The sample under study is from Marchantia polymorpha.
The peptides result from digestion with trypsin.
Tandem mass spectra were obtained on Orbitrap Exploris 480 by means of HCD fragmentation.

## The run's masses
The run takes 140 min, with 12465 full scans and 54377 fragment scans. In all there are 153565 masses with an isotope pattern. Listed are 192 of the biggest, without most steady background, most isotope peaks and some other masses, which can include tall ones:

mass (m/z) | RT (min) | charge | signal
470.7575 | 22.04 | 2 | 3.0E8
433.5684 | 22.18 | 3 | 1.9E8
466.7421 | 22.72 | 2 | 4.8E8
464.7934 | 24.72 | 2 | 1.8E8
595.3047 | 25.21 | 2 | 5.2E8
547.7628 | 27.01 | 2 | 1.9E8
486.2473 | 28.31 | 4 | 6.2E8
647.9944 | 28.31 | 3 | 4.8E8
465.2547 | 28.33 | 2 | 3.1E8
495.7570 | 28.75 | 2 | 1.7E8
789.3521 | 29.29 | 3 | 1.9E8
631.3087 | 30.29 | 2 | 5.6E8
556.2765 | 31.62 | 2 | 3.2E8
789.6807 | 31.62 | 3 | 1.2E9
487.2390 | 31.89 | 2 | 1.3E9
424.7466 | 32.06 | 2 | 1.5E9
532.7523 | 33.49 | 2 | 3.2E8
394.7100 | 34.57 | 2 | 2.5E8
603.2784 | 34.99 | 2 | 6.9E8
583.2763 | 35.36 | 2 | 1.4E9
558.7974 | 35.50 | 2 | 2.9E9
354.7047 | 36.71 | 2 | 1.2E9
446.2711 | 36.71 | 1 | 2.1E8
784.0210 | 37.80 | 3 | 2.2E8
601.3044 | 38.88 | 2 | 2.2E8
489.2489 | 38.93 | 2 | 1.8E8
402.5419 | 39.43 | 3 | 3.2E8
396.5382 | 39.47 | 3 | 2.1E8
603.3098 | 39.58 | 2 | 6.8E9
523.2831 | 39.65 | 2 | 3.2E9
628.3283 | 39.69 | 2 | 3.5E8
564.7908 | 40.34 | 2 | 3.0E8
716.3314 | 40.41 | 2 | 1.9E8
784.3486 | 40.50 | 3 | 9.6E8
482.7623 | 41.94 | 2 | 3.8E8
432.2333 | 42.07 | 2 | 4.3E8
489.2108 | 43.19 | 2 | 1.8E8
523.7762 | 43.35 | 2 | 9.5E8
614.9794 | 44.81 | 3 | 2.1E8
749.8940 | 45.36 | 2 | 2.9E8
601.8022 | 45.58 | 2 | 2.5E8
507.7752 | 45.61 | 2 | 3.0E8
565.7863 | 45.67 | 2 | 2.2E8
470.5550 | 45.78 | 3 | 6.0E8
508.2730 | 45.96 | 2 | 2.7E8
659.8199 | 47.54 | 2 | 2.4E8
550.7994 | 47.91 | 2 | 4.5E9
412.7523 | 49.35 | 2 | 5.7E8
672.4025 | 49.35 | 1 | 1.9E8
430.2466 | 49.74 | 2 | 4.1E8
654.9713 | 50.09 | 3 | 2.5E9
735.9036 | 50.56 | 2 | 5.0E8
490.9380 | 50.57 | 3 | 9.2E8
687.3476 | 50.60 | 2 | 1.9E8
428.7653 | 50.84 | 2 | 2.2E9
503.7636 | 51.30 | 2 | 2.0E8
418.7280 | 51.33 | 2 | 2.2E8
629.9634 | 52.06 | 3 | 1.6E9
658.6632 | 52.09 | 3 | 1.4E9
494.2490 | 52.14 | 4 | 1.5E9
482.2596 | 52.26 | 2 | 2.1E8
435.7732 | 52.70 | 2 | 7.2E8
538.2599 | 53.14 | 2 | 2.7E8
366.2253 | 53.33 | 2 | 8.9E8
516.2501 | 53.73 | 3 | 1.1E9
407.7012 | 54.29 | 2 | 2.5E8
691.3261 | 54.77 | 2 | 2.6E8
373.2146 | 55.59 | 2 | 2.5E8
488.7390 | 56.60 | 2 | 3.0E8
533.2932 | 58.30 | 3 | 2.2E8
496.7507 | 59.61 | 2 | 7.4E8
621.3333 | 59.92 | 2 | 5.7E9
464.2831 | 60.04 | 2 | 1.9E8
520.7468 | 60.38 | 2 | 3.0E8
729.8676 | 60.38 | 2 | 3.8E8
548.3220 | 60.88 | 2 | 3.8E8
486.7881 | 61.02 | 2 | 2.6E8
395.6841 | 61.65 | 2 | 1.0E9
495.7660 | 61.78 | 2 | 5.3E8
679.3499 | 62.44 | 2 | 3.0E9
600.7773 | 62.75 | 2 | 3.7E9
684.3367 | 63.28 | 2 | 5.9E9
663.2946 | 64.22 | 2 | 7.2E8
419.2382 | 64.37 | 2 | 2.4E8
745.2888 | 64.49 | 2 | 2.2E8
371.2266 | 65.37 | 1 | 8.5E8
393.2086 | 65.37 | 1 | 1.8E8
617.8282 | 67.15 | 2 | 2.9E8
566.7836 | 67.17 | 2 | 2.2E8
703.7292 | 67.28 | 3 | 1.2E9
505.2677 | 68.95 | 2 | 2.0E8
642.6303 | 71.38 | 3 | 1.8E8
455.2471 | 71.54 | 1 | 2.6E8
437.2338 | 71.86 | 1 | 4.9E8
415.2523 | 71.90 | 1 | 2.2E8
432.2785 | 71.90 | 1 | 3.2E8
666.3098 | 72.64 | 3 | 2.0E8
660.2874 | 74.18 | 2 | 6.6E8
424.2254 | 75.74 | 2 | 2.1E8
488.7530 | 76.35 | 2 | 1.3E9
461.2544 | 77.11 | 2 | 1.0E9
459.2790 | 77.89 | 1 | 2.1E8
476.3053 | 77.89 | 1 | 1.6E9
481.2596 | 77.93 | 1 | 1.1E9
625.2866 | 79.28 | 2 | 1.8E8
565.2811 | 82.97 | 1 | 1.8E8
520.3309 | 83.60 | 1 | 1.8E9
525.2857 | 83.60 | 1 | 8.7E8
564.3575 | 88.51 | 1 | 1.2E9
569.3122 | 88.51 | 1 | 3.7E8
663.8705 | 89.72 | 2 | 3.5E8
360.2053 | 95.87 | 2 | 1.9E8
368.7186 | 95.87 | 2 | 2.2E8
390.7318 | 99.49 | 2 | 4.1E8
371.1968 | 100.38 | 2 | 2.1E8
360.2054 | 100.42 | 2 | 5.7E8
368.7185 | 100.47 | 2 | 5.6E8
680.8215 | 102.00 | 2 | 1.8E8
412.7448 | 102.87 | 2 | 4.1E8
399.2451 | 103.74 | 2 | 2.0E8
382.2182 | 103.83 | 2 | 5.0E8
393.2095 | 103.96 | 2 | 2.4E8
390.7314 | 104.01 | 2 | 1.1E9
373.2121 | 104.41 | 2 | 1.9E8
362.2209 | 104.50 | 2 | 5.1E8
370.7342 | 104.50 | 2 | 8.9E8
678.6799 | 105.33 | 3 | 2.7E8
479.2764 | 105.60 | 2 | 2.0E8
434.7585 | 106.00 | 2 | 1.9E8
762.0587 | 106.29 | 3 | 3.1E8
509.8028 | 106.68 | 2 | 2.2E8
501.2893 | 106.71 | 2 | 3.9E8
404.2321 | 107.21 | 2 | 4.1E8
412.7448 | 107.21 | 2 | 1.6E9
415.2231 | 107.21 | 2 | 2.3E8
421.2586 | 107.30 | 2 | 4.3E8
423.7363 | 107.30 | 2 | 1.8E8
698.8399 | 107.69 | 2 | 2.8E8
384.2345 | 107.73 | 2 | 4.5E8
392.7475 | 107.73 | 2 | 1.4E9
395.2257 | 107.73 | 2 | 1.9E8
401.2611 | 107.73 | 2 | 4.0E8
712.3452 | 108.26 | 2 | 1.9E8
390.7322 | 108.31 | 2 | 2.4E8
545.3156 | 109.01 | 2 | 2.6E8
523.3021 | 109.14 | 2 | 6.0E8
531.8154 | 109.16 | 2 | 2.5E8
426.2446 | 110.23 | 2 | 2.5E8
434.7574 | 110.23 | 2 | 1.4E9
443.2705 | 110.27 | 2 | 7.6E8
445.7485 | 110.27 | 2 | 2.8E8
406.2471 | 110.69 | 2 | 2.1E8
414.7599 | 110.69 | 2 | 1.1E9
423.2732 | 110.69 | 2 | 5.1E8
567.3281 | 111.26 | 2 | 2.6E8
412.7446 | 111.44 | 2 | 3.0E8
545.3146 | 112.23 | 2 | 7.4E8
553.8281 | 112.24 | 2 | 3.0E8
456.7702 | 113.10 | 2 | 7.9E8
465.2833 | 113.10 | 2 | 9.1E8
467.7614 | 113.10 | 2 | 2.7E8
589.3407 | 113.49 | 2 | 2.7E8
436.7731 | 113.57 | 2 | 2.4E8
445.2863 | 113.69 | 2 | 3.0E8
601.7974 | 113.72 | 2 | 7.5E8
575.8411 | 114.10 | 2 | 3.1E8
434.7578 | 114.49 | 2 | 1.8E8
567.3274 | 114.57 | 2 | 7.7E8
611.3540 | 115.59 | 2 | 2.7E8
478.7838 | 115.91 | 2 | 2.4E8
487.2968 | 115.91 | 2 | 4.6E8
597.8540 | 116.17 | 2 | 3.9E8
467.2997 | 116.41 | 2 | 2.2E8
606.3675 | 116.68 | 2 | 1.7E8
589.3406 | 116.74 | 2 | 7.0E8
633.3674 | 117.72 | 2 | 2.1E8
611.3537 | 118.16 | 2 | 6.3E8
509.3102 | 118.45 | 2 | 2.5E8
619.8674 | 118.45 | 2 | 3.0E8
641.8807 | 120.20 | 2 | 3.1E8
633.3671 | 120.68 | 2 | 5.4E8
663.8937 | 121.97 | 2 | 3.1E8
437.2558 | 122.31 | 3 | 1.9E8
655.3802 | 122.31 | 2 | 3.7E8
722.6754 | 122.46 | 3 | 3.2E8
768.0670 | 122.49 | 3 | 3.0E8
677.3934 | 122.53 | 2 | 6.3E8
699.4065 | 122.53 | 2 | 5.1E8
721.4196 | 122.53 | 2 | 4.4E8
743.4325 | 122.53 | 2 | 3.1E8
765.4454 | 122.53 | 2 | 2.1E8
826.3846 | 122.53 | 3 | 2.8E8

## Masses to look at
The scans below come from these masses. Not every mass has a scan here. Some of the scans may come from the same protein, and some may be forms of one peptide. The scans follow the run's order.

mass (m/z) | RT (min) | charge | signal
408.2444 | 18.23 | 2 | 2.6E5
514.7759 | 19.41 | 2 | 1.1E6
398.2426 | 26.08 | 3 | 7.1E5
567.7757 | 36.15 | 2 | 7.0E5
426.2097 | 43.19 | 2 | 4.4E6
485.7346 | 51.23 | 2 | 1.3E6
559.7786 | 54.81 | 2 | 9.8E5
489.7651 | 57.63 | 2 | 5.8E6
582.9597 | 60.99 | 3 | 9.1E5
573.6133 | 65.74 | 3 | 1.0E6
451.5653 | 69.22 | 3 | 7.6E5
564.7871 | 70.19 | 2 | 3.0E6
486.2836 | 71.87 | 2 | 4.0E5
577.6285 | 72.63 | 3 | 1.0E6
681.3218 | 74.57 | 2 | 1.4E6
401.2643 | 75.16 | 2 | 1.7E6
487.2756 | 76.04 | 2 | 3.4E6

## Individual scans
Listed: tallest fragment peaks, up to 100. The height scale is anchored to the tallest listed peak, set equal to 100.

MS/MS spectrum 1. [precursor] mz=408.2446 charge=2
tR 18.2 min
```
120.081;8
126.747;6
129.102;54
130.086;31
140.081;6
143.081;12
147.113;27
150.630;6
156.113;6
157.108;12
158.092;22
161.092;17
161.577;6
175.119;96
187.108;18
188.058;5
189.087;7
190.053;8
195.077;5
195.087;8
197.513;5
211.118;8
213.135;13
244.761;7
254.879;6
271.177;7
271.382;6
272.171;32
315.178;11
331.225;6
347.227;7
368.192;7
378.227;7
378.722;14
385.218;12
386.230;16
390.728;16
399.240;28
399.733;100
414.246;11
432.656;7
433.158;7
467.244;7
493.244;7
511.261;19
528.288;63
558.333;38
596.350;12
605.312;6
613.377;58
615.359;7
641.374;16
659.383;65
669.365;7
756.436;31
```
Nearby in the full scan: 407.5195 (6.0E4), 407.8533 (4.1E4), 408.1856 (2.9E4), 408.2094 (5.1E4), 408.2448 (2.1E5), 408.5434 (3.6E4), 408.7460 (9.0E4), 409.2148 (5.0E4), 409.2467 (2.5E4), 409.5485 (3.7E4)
Candidate: RTGVNLR
Confidence: good
From: Coilin (Mp_5g22520, A0AAF6BL53)
Peak assignments:
- 175.119: y1 +R
- 558.333: y5
- 659.383: y6 +T
- 315.178: b3 +RTG
- 414.246: b4 +V
- 528.288: b5 +N
- 641.374: b6 +L
- 157.108: y1-H2O
- 158.092: y1-NH3
- 271.177: y2-NH3
- 385.218: y3-NH3
- 511.261: b5-NH3
- 613.377: a6
- 399.240: parent-H2O²⁺
- 399.733: parent-NH3²⁺

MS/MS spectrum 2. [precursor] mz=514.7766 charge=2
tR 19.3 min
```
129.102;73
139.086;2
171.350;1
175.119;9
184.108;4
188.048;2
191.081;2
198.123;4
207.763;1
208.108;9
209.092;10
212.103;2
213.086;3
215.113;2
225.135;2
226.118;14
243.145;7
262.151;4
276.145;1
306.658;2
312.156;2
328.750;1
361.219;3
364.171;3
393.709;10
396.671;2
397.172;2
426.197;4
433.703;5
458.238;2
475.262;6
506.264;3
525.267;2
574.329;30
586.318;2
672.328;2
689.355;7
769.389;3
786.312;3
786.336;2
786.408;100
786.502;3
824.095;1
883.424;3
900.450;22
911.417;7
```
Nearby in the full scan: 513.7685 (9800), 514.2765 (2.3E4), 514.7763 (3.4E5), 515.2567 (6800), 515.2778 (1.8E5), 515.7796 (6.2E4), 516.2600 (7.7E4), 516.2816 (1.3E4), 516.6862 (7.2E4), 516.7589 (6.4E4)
Candidate: KNPDVNVSR
Confidence: firm
From: Coilin (Mp_5g22520, A0AAF6BL53)
Peak assignments:
- 175.119: y1 +R
- 262.151: y2 +S
- 361.219: y3 +V
- 475.262: y4 +N
- 574.329: y5 +V
- 689.355: y6 +D
- 786.408: y7 +P
- 393.709: y7²⁺
- 900.450: y8 +N
- 243.145: b2 +KN
- 458.238: y4-NH3
- 672.328: y6-NH3
- 769.389: y7-NH3
- 883.424: y8-NH3
- 225.135: b2-H2O
- 226.118: b2-NH3
- 506.264: parent-NH3²⁺
- 184.108: int NP-CO
- 212.103: int NP
- 213.086: int PD
- 312.156: int PDV
- 426.197: int NPDV
- 525.267: int PDVNV

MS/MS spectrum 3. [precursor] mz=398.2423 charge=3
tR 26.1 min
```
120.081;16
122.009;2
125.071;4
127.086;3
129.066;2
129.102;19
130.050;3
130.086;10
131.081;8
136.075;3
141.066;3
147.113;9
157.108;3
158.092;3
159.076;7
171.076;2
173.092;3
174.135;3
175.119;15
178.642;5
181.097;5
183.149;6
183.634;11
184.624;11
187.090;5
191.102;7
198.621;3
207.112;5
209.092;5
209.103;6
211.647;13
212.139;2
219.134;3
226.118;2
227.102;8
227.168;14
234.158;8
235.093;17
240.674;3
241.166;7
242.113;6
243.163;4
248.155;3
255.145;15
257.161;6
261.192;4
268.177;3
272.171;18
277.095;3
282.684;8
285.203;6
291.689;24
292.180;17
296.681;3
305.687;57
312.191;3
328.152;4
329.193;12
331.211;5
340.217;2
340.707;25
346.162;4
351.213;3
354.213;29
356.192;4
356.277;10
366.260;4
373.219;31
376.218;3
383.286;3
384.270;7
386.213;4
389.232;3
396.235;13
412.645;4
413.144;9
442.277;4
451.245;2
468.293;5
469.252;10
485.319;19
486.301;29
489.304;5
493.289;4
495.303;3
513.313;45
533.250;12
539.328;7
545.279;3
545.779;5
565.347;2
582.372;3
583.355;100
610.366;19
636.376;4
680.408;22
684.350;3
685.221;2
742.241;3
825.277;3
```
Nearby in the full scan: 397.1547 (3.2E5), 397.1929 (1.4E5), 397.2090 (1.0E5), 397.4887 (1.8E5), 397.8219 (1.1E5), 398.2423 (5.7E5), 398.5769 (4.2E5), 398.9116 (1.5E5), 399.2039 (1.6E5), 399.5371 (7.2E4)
Candidate: RKVEPPITPR
Confidence: firm
From: Coilin (Mp_5g22520, A0AAF6BL53)
Peak assignments:
- 175.119: y1 +R
- 272.171: y2 +P
- 373.219: y3 +T
- 486.301: y4 +I
- 583.355: y5 +P
- 292.180: y5²⁺
- 680.408: y6 +P
- 340.707: y6²⁺
- 285.203: b2 +RK
- 384.270: b3 +V
- 513.313: b4 +E
- 257.161: b4²⁺
- 610.366: b5 +P
- 305.687: b5²⁺
- 354.213: b6²⁺ +P
- 157.108: y1-H2O
- 158.092: y1-NH3
- 255.145: y2-NH3
- 356.192: y3-NH3
- 468.293: y4-H2O
- 565.347: y5-H2O
- 268.177: b2-NH3
- 366.260: b3-H2O
- 183.634: b3-H2O²⁺
- 495.303: b4-H2O
- 248.155: b4-H2O²⁺
- 296.681: b5-H2O²⁺
- 356.277: a3
- 485.319: a4
- 582.372: a5
- 209.092: int EP-H2O
- 227.102: int EP
- 312.191: int PIT

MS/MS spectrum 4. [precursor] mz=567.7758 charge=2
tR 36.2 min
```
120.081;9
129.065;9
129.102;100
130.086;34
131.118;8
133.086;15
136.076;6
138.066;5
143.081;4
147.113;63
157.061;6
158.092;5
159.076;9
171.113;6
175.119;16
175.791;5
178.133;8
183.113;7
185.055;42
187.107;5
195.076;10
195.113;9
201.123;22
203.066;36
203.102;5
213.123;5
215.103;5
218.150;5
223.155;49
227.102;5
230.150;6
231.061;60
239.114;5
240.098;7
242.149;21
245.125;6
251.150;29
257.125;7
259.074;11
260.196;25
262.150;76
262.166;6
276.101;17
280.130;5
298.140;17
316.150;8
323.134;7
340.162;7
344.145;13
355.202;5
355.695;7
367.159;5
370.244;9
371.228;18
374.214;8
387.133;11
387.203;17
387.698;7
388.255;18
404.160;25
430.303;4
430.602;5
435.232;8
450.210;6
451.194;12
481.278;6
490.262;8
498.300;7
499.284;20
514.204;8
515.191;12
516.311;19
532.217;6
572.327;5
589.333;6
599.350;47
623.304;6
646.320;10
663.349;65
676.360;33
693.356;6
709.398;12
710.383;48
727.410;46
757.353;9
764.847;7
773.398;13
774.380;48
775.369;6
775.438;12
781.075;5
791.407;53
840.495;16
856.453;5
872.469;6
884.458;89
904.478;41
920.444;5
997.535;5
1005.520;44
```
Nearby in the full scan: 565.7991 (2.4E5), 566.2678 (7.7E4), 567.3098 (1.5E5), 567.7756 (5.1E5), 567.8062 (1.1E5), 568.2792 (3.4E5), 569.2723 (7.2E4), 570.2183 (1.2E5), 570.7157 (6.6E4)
Candidate: DDIQM[Oxidation]QQLK
Confidence: firm
From: Coilin (Mp_5g22520, A0AAF6BL53)
Peak assignments:
- 147.113: y1 +K
- 260.196: y2 +L
- 388.255: y3 +Q
- 516.311: y4 +Q
- 663.349: y5 +M[Oxidation]
- 791.407: y6 +Q
- 231.061: b2 +DD
- 344.145: b3 +I
- 129.102: y1-H2O
- 130.086: y1-NH3
- 370.244: y3-H2O
- 371.228: y3-NH3
- 498.300: y4-H2O
- 499.284: y4-NH3
- 599.350: y5-CH4SO
- 646.320: y5-NH3
- 727.410: y6-CH4SO
- 774.380: y6-NH3
- 387.698: y6-NH3²⁺
- 840.495: y7-CH4SO
- 203.066: a2
- 316.150: a3
- 404.160: int QM[Oxidation]Q
- 532.217: int QM[Oxidation]QQ

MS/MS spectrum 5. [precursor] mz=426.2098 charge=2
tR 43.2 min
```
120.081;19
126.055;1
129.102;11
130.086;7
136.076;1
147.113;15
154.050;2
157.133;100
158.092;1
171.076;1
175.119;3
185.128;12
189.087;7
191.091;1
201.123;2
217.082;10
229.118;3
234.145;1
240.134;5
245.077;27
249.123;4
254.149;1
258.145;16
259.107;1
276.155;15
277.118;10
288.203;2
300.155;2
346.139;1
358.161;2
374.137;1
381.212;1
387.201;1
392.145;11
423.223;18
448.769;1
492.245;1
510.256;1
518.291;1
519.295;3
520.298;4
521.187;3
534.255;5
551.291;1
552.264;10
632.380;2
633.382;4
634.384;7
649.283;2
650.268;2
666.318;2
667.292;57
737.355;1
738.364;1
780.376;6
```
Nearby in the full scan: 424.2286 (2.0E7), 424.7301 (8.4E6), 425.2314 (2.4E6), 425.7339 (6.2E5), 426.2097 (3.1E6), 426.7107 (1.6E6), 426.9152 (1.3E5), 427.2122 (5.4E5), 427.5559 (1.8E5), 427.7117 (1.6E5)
Candidate: AIDEFEK
Confidence: firm
From: Coilin (Mp_5g22520, A0AAF6BL53)
Peak assignments:
- 147.113: y1 +K
- 276.155: y2 +E
- 423.223: y3 +F
- 552.264: y4 +E
- 667.292: y5 +D
- 780.376: y6 +I
- 185.128: b2 +AI
- 300.155: b3 +D
- 129.102: y1-H2O
- 130.086: y1-NH3
- 258.145: y2-H2O
- 534.255: y4-H2O
- 649.283: y5-H2O
- 650.268: y5-NH3
- 157.133: a2
- 201.123: int ID-CO
- 217.082: int DE-CO
- 229.118: int ID
- 245.077: int DE
- 249.123: int EF-CO
- 259.107: int EF-H2O
- 277.118: int EF
- 358.161: int IDE
- 374.137: int DEF-H2O
- 392.145: int DEF
- 521.187: int DEFE
- 120.081: imm F

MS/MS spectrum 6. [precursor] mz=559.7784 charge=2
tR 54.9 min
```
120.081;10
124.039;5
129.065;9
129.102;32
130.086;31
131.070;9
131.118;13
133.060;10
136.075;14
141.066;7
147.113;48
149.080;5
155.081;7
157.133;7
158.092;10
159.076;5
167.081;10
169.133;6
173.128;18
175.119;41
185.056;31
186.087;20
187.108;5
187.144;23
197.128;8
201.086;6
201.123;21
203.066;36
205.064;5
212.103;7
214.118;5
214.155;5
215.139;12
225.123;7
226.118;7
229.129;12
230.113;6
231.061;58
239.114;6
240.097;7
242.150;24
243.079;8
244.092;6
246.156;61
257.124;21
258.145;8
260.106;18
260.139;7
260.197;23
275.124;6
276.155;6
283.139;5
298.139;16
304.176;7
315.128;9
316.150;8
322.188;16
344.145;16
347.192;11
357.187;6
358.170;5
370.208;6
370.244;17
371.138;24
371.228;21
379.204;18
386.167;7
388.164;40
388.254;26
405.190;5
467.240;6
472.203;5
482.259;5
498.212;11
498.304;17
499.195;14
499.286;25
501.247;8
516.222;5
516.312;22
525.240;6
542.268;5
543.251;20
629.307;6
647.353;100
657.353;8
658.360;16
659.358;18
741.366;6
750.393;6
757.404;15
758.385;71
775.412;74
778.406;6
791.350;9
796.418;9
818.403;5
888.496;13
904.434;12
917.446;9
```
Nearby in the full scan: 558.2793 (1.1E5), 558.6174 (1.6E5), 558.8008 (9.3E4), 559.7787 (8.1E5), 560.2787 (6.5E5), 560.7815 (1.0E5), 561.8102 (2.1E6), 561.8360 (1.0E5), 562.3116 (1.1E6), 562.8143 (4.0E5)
Compared with scan 4, this peptide measures about 15.99 Da lighter. Recurring here: that scan's b2, b3, y1, y2, y3 and y4. Moved by the same mass: scan 4's y5 to 647.353, y6 to 775.412.
Candidate: DDIQMQQLK
Confidence: firm
From: Coilin (Mp_5g22520, A0AAF6BL53)
Peak assignments:
- 147.113: y1 +K
- 260.197: y2 +L
- 388.254: y3 +Q
- 516.312: y4 +Q
- 647.353: y5 +M
- 775.412: y6 +Q
- 888.496: y7 +I
- 231.061: b2 +DD
- 344.145: b3 +I
- 472.203: b4 +Q
- 129.102: y1-H2O
- 130.086: y1-NH3
- 370.244: y3-H2O
- 371.228: y3-NH3
- 498.304: y4-H2O
- 499.286: y4-NH3
- 758.385: y6-NH3
- 203.066: a2
- 316.150: a3
- 370.208: int QQL
- 388.164: int QMQ
- 501.247: int IQMQ
- 516.222: int QMQQ

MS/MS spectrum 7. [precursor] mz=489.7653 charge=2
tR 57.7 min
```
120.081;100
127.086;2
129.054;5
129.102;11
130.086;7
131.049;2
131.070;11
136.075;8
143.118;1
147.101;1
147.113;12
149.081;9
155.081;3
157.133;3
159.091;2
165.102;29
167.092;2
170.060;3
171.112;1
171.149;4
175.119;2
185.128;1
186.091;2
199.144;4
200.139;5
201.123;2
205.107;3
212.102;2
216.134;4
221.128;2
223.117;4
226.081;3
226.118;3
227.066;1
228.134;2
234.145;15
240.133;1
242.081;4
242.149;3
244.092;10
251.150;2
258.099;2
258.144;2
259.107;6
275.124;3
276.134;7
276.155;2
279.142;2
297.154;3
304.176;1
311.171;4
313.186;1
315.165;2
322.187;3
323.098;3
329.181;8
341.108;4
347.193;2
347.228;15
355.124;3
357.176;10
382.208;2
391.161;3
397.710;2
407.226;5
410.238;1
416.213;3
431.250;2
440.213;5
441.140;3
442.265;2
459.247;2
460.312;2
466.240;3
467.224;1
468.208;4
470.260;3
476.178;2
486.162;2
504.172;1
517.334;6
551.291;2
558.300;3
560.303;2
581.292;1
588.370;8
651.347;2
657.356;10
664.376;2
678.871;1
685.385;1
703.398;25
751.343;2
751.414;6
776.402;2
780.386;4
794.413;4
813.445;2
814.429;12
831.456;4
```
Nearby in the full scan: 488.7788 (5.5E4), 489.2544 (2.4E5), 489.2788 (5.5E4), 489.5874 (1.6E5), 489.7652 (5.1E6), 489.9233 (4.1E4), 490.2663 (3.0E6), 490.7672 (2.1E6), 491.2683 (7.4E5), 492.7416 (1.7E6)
Candidate: FQDAGILSK
Confidence: firm
From: Coilin (Mp_5g22520, A0AAF6BL53)
Peak assignments:
- 147.113: y1 +K
- 234.145: y2 +S
- 347.228: y3 +L
- 460.312: y4 +I
- 517.334: y5 +G
- 588.370: y6 +A
- 703.398: y7 +D
- 831.456: y8 +Q
- 276.134: b2 +FQ
- 391.161: b3 +D
- 129.102: y1-H2O
- 130.086: y1-NH3
- 216.134: y2-H2O
- 685.385: y7-H2O
- 813.445: y8-H2O
- 814.429: y8-NH3
- 407.226: y8-H2O²⁺
- 259.107: b2-NH3
- 143.118: int GI-CO
- 171.112: int GI
- 201.123: int LS
- 242.149: int AGI
- 244.092: int QD
- 357.176: int DAGI
- 120.081: imm F

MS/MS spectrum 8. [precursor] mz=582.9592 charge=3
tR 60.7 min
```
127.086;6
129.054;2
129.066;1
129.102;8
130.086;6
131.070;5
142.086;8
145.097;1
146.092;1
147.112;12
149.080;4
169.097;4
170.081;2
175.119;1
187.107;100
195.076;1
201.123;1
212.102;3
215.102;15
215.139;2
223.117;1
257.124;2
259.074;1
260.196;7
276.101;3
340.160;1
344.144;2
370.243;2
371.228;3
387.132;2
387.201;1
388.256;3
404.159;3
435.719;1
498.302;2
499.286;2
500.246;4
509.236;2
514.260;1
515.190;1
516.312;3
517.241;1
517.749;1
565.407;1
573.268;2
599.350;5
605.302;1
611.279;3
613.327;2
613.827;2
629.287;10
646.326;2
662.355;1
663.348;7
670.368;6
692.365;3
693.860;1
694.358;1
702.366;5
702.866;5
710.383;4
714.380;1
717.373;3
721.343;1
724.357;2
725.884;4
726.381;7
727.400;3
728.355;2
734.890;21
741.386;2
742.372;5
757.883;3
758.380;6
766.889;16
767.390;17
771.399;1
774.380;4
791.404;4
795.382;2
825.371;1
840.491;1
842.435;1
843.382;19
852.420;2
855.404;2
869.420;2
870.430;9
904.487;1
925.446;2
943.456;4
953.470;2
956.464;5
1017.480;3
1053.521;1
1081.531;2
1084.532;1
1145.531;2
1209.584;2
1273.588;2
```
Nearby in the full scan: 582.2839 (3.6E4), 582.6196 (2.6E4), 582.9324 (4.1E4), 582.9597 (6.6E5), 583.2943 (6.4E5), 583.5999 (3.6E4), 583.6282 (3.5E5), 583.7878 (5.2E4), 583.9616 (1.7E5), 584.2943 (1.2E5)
Against scan 4, the neutral mass is about 612.32 Da heavier. Shared peaks include that scan's y1, y2, y3, y4, y5 and y6. Moved by the same mass: that scan's b2 to 843.382 (b7 here), b3 to 956.464 (b8 here).
Candidate: DVEIRDDIQM[Oxidation]QQLK
Confidence: firm
From: Coilin (Mp_5g22520, A0AAF6BL53)
Peak assignments:
- 147.112: y1 +K
- 260.196: y2 +L
- 388.256: y3 +Q
- 516.312: y4 +Q
- 663.348: y5 +M[Oxidation]
- 791.404: y6 +Q
- 904.487: y7 +I
- 702.366: y11²⁺
- 766.889: y12²⁺ +E
- 215.102: b2 +DV
- 344.144: b3 +E
- 613.327: b5 +IR
- 728.355: b6 +D
- 843.382: b7 +D
- 956.464: b8 +I
- 1084.532: b9 +Q
- 129.102: y1-H2O
- 130.086: y1-NH3
- 370.243: y3-H2O
- 371.228: y3-NH3
- 498.302: y4-H2O
- 499.286: y4-NH3
- 599.350: y5-CH4SO
- 646.326: y5-NH3
- 774.380: y6-NH3
- 840.491: y7-CH4SO
- 670.368: y11-CH4SO²⁺
- 693.860: y11-NH3²⁺
- 734.890: y12-CH4SO²⁺
- 757.883: y12-H2O²⁺
- 758.380: y12-NH3²⁺
- 825.371: b7-H2O
- 187.107: a2
- 257.124: int QQ
- 276.101: int QM[Oxidation]
- 404.159: int QM[Oxidation]Q
- 500.246: int IRDD
- 514.260: int EIRD
- 517.241: int IQM[Oxidation]Q
- 694.358: y11-NH3²⁺+i
- 702.866: y11²⁺+i
- 767.390: y12²⁺+i

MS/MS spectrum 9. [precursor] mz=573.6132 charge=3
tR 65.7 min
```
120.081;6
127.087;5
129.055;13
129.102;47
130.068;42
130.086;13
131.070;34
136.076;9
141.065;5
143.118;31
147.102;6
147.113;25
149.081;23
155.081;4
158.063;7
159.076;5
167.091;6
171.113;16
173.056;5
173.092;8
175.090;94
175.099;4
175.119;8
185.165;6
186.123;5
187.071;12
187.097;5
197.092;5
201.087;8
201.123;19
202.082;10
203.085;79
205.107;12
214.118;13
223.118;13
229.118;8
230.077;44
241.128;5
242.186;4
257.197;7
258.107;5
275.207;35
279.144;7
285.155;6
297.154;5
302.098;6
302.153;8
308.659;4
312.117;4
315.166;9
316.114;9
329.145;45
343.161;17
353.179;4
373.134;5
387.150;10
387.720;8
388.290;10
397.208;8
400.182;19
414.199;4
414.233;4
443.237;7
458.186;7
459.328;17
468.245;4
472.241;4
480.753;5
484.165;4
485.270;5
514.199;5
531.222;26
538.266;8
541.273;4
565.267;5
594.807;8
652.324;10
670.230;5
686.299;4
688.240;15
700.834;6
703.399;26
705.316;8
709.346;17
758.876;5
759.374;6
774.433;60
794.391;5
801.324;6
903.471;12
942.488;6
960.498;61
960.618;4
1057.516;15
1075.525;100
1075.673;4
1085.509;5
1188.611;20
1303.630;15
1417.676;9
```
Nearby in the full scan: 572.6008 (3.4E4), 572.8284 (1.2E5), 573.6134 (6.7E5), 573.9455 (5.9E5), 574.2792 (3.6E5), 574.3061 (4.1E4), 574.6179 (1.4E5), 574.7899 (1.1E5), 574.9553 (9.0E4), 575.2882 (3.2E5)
Candidate: MAVNDIDGEAEDAIKK
Confidence: firm
From: Coilin (Mp_5g22520, A0AAF6BL53)
Peak assignments:
- 147.113: y1 +K
- 275.207: y2 +K
- 388.290: y3 +I
- 459.328: y4 +A
- 703.399: y6 +ED
- 774.433: y7 +A
- 387.720: y7²⁺
- 903.471: y8 +E
- 960.498: y9 +G
- 480.753: y9²⁺
- 1075.525: y10 +D
- 538.266: y10²⁺
- 1188.611: y11 +I
- 594.807: y11²⁺
- 1303.630: y12 +D
- 652.324: y12²⁺
- 1417.676: y13 +N
- 709.346: y13²⁺
- 758.876: y14²⁺ +V
- 794.391: y15²⁺ +A
- 203.085: b2 +MA
- 302.153: b3 +V
- 531.222: b5 +ND
- 129.102: y1-H2O
- 130.086: y1-NH3
- 257.197: y2-H2O
- 443.237: y8-H2O²⁺
- 942.488: y9-H2O
- 472.241: y9-NH3²⁺
- 1057.516: y10-H2O
- 700.834: y13-NH3²⁺
- 514.199: b5-NH3
- 175.090: a2
- 143.118: int AV-CO
- 159.076: int GE-CO
- 171.113: int AV
- 173.056: int DG
- 173.092: int EA-CO
- 186.123: int VN-CO
- 187.071: int GE
- 201.087: int EA
- 201.123: int DI-CO
- 202.082: int ND-CO
- 214.118: int VN
- 229.118: int DI
- 230.077: int ND
- 242.186: int IK
- 258.107: int GEA
- 285.155: int AVN
- 302.098: int DGE
- 316.114: int AED
- 329.145: int VND
- 343.161: int NDI
- 373.134: int DGEA
- 387.150: int GEAE
- 400.182: int AVND
- 458.186: int NDID
- 759.374: y14²⁺+i

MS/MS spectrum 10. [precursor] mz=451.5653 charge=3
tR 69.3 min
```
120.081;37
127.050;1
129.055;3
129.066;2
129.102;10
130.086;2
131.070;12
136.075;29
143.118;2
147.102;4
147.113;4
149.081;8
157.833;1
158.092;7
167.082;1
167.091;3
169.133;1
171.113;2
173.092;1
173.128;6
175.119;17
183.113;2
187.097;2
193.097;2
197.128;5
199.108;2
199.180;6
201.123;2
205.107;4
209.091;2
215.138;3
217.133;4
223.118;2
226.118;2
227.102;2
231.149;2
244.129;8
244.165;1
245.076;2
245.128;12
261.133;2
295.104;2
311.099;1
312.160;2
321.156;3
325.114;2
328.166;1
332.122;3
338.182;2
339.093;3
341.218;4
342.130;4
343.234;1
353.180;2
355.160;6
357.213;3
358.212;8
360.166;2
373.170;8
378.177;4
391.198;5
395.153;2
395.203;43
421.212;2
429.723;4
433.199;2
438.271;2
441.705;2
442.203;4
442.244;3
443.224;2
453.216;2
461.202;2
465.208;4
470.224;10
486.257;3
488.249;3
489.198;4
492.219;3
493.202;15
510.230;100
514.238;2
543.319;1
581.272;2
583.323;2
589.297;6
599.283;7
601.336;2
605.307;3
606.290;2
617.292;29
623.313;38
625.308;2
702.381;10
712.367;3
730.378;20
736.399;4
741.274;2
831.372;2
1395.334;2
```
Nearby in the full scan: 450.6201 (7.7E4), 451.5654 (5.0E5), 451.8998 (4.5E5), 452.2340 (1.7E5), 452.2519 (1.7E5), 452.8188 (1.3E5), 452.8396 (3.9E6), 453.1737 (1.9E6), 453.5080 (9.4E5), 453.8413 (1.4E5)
Candidate: KDEPFLIN[Deamidated]GYR
Confidence: firm
From: Coilin (Mp_5g22520, A0AAF6BL53)
Peak assignments:
- 175.119: y1 +R
- 338.182: y2 +Y
- 395.203: y3 +G
- 510.230: y4 +N[Deamidated]
- 623.313: y5 +I
- 312.160: y5²⁺
- 736.399: y6 +L
- 244.129: b2 +KD
- 373.170: b3 +E
- 470.224: b4 +P
- 617.292: b5 +F
- 730.378: b6 +L
- 158.092: y1-NH3
- 321.156: y2-NH3
- 378.177: y3-NH3
- 492.219: y4-H2O
- 493.202: y4-NH3
- 606.290: y5-NH3
- 226.118: b2-H2O
- 227.102: b2-NH3
- 355.160: b3-H2O
- 599.283: b5-H2O
- 712.367: b6-H2O
- 581.272: b10-NH3²⁺
- 589.297: a5
- 702.381: a6
- 217.133: int PF-CO
- 245.076: int DE
- 245.128: int PF
- 342.130: int DEP
- 358.212: int PFL
- 489.198: int DEPF
- 120.081: imm F
- 136.075: imm Y

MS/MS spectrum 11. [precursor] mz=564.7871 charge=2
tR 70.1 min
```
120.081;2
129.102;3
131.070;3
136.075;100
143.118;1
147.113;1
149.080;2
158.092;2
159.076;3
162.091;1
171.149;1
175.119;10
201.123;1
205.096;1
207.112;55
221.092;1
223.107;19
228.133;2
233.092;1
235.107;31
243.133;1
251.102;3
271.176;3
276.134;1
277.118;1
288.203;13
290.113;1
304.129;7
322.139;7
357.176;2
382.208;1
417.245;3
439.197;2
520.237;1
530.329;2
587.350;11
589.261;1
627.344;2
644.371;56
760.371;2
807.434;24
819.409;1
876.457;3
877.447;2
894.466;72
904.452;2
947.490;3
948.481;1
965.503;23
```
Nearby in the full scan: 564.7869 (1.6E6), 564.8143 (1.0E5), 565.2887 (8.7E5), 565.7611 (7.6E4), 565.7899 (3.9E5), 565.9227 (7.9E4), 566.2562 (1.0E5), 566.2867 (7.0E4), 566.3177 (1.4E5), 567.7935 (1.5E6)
Candidate: YASYGGLELR
Confidence: firm
From: Coilin (Mp_5g22520, A0AAF6BL53)
Peak assignments:
- 175.119: y1 +R
- 288.203: y2 +L
- 417.245: y3 +E
- 530.329: y4 +L
- 587.350: y5 +G
- 644.371: y6 +G
- 807.434: y7 +Y
- 894.466: y8 +S
- 965.503: y9 +A
- 235.107: b2 +YA
- 322.139: b3 +S
- 158.092: y1-NH3
- 271.176: y2-NH3
- 627.344: y6-NH3
- 876.457: y8-H2O
- 877.447: y8-NH3
- 947.490: y9-H2O
- 948.481: y9-NH3
- 304.129: b3-H2O
- 207.112: a2
- 159.076: int AS
- 221.092: int YG
- 223.107: int SY-CO
- 228.133: int GGL
- 233.092: int SY-H2O
- 243.133: int LE
- 251.102: int SY
- 357.176: int GGLE
- 136.075: imm Y

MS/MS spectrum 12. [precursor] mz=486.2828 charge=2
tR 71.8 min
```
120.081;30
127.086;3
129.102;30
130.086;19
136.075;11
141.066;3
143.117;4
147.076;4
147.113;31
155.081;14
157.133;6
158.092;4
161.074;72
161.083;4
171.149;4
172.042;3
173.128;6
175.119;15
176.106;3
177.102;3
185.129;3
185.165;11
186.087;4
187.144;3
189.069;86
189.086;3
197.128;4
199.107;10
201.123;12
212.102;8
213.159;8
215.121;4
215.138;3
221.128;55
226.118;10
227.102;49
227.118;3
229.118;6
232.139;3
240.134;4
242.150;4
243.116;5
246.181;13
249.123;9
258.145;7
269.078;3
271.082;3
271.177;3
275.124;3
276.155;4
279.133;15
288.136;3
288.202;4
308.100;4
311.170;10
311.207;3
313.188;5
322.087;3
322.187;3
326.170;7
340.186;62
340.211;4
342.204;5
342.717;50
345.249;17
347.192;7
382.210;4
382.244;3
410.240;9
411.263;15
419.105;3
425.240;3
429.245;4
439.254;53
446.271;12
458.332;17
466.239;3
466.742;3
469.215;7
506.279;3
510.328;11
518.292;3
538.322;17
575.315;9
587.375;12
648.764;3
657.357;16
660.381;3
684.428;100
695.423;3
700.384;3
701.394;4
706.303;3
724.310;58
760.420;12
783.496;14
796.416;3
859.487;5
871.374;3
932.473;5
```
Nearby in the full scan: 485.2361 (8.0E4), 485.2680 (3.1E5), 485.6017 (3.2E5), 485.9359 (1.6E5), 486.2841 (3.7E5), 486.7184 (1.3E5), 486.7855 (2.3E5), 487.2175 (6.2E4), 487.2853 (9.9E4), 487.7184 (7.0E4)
Candidate: GMVPEIVVK
Confidence: firm
From: Uncharacterized protein (AXG93_3802s1020, A0A176VGY8)
Peak assignments:
- 147.113: y1 +K
- 246.181: y2 +V
- 345.249: y3 +V
- 458.332: y4 +I
- 587.375: y5 +E
- 684.428: y6 +P
- 342.717: y6²⁺
- 783.496: y7 +V
- 189.069: b2 +GM
- 288.136: b3 +V
- 129.102: y1-H2O
- 130.086: y1-NH3
- 161.074: a2
- 326.170: int VPE
- 340.186: int PEI
- 342.204: int EIV
- 439.254: int VPEI
- 538.322: int PEIVV

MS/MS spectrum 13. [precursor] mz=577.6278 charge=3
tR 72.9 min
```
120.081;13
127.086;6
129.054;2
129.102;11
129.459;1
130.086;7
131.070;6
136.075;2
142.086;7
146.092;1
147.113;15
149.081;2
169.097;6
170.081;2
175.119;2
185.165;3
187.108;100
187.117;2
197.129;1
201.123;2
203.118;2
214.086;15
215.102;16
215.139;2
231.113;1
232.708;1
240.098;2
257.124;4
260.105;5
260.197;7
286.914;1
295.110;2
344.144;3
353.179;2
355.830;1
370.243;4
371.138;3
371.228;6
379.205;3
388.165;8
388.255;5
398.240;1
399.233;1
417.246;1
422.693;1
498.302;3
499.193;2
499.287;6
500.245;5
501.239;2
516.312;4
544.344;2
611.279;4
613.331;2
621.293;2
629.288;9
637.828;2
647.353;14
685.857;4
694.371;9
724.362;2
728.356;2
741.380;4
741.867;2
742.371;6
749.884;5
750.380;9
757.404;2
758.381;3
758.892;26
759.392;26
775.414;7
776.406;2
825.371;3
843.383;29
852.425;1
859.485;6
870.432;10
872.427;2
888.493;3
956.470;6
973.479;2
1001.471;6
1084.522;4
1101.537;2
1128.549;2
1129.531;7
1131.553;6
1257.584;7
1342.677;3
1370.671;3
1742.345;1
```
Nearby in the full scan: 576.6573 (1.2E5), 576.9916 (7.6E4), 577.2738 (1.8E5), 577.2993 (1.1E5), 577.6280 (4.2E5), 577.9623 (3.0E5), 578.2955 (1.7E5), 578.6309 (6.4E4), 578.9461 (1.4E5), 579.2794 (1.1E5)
Relative to scan 8, the neutral mass is about 15.99 Da lighter. Recurring here: scan 8's b6, b7, b8, b9, y1, y2, y3 and y4. Moved by the same mass, divided by the ion's charge: that scan's y5 to 647.353, y6 to 775.414, y7 to 888.493, y11²⁺ to 694.371, y12²⁺ to 758.892.
Candidate: DVEIRDDIQMQQLK
Confidence: firm
From: Coilin (Mp_5g22520, A0AAF6BL53)
Peak assignments:
- 147.113: y1 +K
- 260.197: y2 +L
- 388.255: y3 +Q
- 516.312: y4 +Q
- 647.353: y5 +M
- 775.414: y6 +Q
- 888.493: y7 +I
- 637.828: y10²⁺ +RDD
- 694.371: y11²⁺ +I
- 758.892: y12²⁺ +E
- 215.102: b2 +DV
- 344.144: b3 +E
- 613.331: b5 +IR
- 728.356: b6 +D
- 843.383: b7 +D
- 956.470: b8 +I
- 1084.522: b9 +Q
- 129.102: y1-H2O
- 130.086: y1-NH3
- 370.243: y3-H2O
- 371.228: y3-NH3
- 498.302: y4-H2O
- 499.287: y4-NH3
- 758.381: y6-NH3
- 685.857: y11-NH3²⁺
- 749.884: y12-H2O²⁺
- 750.380: y12-NH3²⁺
- 825.371: b7-H2O
- 187.108: a2
- 257.124: int QQ
- 260.105: int QM
- 388.165: int QMQ
- 399.233: int EIR
- 500.245: int IRDD
- 759.392: y12²⁺+i

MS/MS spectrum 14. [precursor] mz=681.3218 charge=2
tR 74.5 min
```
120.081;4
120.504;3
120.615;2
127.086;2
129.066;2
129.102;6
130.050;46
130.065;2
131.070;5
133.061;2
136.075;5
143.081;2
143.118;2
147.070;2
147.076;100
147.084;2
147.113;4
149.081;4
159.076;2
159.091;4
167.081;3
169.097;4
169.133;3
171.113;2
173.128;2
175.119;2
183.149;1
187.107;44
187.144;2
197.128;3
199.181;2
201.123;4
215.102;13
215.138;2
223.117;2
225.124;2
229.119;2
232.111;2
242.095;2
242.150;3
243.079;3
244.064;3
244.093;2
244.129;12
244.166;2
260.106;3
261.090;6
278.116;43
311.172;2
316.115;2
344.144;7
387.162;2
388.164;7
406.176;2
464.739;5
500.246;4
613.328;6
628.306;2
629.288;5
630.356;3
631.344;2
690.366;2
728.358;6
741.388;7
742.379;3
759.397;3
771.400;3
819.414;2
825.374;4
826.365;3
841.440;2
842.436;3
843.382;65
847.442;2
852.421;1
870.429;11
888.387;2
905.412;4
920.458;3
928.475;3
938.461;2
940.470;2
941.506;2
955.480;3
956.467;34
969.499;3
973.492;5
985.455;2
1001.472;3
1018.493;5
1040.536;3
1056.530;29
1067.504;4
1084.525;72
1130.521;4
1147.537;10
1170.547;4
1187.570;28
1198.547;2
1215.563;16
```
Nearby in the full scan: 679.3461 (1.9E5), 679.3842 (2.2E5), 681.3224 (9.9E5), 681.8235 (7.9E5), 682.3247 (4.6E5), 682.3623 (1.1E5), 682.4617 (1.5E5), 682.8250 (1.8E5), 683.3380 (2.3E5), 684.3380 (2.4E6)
Against scan 13, the neutral mass is about 369.23 Da lighter. Recurring here: that scan's b2, b3, b5, b6, b7, b8 and b9. Shifted by that mass: scan 13's y4 to 147.076 (y1 here), y5 to 278.116 (y2 here), y6 to 406.176 (y3 here).
Candidate: DVEIRDDIQMQ
Confidence: firm
From: Coilin (Mp_5g22520, A0AAF6BL53)
Peak assignments:
- 147.076: y1 +Q
- 278.116: y2 +M
- 406.176: y3 +Q
- 905.412: y7
- 1018.493: y8 +I
- 1147.537: y9 +E
- 215.102: b2 +DV
- 344.144: b3 +E
- 613.328: b5 +IR
- 728.358: b6 +D
- 843.382: b7 +D
- 956.467: b8 +I
- 1084.525: b9 +Q
- 1215.563: b10 +M
- 129.066: y1-H2O
- 130.050: y1-NH3
- 260.106: y2-H2O
- 261.090: y2-NH3
- 388.164: y3-H2O
- 888.387: y7-NH3
- 1001.472: y8-NH3
- 1130.521: y9-NH3
- 825.374: b7-H2O
- 938.461: b8-H2O
- 1067.504: b9-NH3
- 1198.547: b10-NH3
- 187.107: a2
- 928.475: a8
- 1056.530: a9
- 1187.570: a10
- 201.123: int VE-CO
- 229.119: int VE
- 242.150: int IQ
- 387.162: int RDD
- 500.246: int IRDD

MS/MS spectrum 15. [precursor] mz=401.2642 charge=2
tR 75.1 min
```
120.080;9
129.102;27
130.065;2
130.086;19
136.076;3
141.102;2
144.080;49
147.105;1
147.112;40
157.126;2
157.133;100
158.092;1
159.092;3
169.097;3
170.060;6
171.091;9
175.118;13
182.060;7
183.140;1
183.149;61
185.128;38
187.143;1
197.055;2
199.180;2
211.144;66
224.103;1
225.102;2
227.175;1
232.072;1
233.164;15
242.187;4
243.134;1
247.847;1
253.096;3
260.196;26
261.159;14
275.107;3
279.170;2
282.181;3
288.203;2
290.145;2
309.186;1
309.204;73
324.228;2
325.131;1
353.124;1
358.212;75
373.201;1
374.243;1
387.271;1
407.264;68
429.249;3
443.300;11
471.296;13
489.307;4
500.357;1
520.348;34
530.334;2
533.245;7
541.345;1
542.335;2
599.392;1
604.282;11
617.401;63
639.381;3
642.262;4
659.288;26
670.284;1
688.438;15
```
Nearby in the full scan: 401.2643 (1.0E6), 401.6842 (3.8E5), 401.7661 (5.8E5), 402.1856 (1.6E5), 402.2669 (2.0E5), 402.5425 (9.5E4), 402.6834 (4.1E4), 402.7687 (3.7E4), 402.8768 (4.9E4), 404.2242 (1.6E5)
Candidate: LAPIFLK
Confidence: firm
From: Coilin (Mp_5g22520, A0AAF6BL53)
Peak assignments:
- 147.112: y1 +K
- 260.196: y2 +L
- 407.264: y3 +F
- 520.348: y4 +I
- 617.401: y5 +P
- 309.204: y5²⁺
- 688.438: y6 +A
- 185.128: b2 +LA
- 282.181: b3 +P
- 542.335: b5 +IF
- 129.102: y1-H2O
- 130.086: y1-NH3
- 242.187: y2-H2O
- 157.133: a2
- 141.102: int AP-CO
- 169.097: int AP
- 183.149: int PI-CO
- 211.144: int PI
- 233.164: int IF-CO
- 261.159: int IF
- 358.212: int PIF
- 374.243: int IFL
- 429.249: int APIF
- 471.296: int PIFL
- 120.080: imm F

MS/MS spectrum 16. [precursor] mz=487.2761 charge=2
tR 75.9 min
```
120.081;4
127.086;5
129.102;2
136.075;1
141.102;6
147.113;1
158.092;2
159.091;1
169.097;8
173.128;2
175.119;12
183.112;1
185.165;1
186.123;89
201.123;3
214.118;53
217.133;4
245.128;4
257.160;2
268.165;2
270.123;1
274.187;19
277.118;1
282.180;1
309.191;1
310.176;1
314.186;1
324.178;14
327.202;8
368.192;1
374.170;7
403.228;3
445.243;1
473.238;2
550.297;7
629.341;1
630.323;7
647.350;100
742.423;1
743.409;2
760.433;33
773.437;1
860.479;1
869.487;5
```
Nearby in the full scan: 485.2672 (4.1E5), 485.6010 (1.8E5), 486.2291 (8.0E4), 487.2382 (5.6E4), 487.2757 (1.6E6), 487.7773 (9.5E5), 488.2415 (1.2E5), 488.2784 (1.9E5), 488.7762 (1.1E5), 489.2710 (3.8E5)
Candidate: NVIPFEVR
Confidence: firm
From: Coilin (Mp_5g22520, A0AAF6BL53)
Peak assignments:
- 175.119: y1 +R
- 274.187: y2 +V
- 403.228: y3 +E
- 550.297: y4 +F
- 647.350: y5 +P
- 324.178: y5²⁺
- 760.433: y6 +I
- 214.118: b2 +NV
- 327.202: b3 +I
- 158.092: y1-NH3
- 257.160: y2-NH3
- 629.341: y5-H2O
- 630.323: y5-NH3
- 742.423: y6-H2O
- 743.409: y6-NH3
- 309.191: b3-H2O
- 310.176: b3-NH3
- 186.123: a2
- 217.133: int PF-CO
- 245.128: int PF
- 277.118: int FE
- 374.170: int PFE
- 473.238: int PFEV
- 120.081: imm F

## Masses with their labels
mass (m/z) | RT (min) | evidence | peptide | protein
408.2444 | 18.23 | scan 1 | RTGVNLR | Coilin (A0AAF6BL53)
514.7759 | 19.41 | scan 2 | KNPDVNVSR | Coilin (A0AAF6BL53)
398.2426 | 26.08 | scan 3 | RKVEPPITPR | Coilin (A0AAF6BL53)
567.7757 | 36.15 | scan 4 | DDIQM[Oxidation]QQLK | Coilin (A0AAF6BL53)
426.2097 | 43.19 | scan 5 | AIDEFEK | Coilin (A0AAF6BL53)
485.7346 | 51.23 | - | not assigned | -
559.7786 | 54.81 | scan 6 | DDIQMQQLK | Coilin (A0AAF6BL53)
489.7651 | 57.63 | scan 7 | FQDAGILSK | Coilin (A0AAF6BL53)
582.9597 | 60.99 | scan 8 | DVEIRDDIQM[Oxidation]QQLK | Coilin (A0AAF6BL53)
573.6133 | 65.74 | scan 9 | MAVNDIDGEAEDAIKK | Coilin (A0AAF6BL53)
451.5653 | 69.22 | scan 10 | KDEPFLIN[Deamidated]GYR | Coilin (A0AAF6BL53)
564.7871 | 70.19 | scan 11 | YASYGGLELR | Coilin (A0AAF6BL53)
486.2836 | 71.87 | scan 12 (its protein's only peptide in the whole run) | GMVPEIVVK | Uncharacterized protein (A0A176VGY8) (rests on one peptide)
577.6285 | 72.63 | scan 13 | DVEIRDDIQMQQLK | Coilin (A0AAF6BL53)
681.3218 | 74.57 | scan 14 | DVEIRDDIQMQ | Coilin (A0AAF6BL53)
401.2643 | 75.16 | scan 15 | LAPIFLK | Coilin (A0AAF6BL53)
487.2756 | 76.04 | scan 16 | NVIPFEVR | Coilin (A0AAF6BL53)

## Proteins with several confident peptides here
- Scans 1, 2, 3, 4, 5, 6, 7, 8, 9, 10, 11, 13, 14, 15 and 16: 13 peptides of Coilin (Mp_5g22520, A0AAF6BL53). These scans cover residues 12-20, 91-100, 109-136, 168-174, 226-232, 266-273, 294-323 and 327-335 of its 844 residues.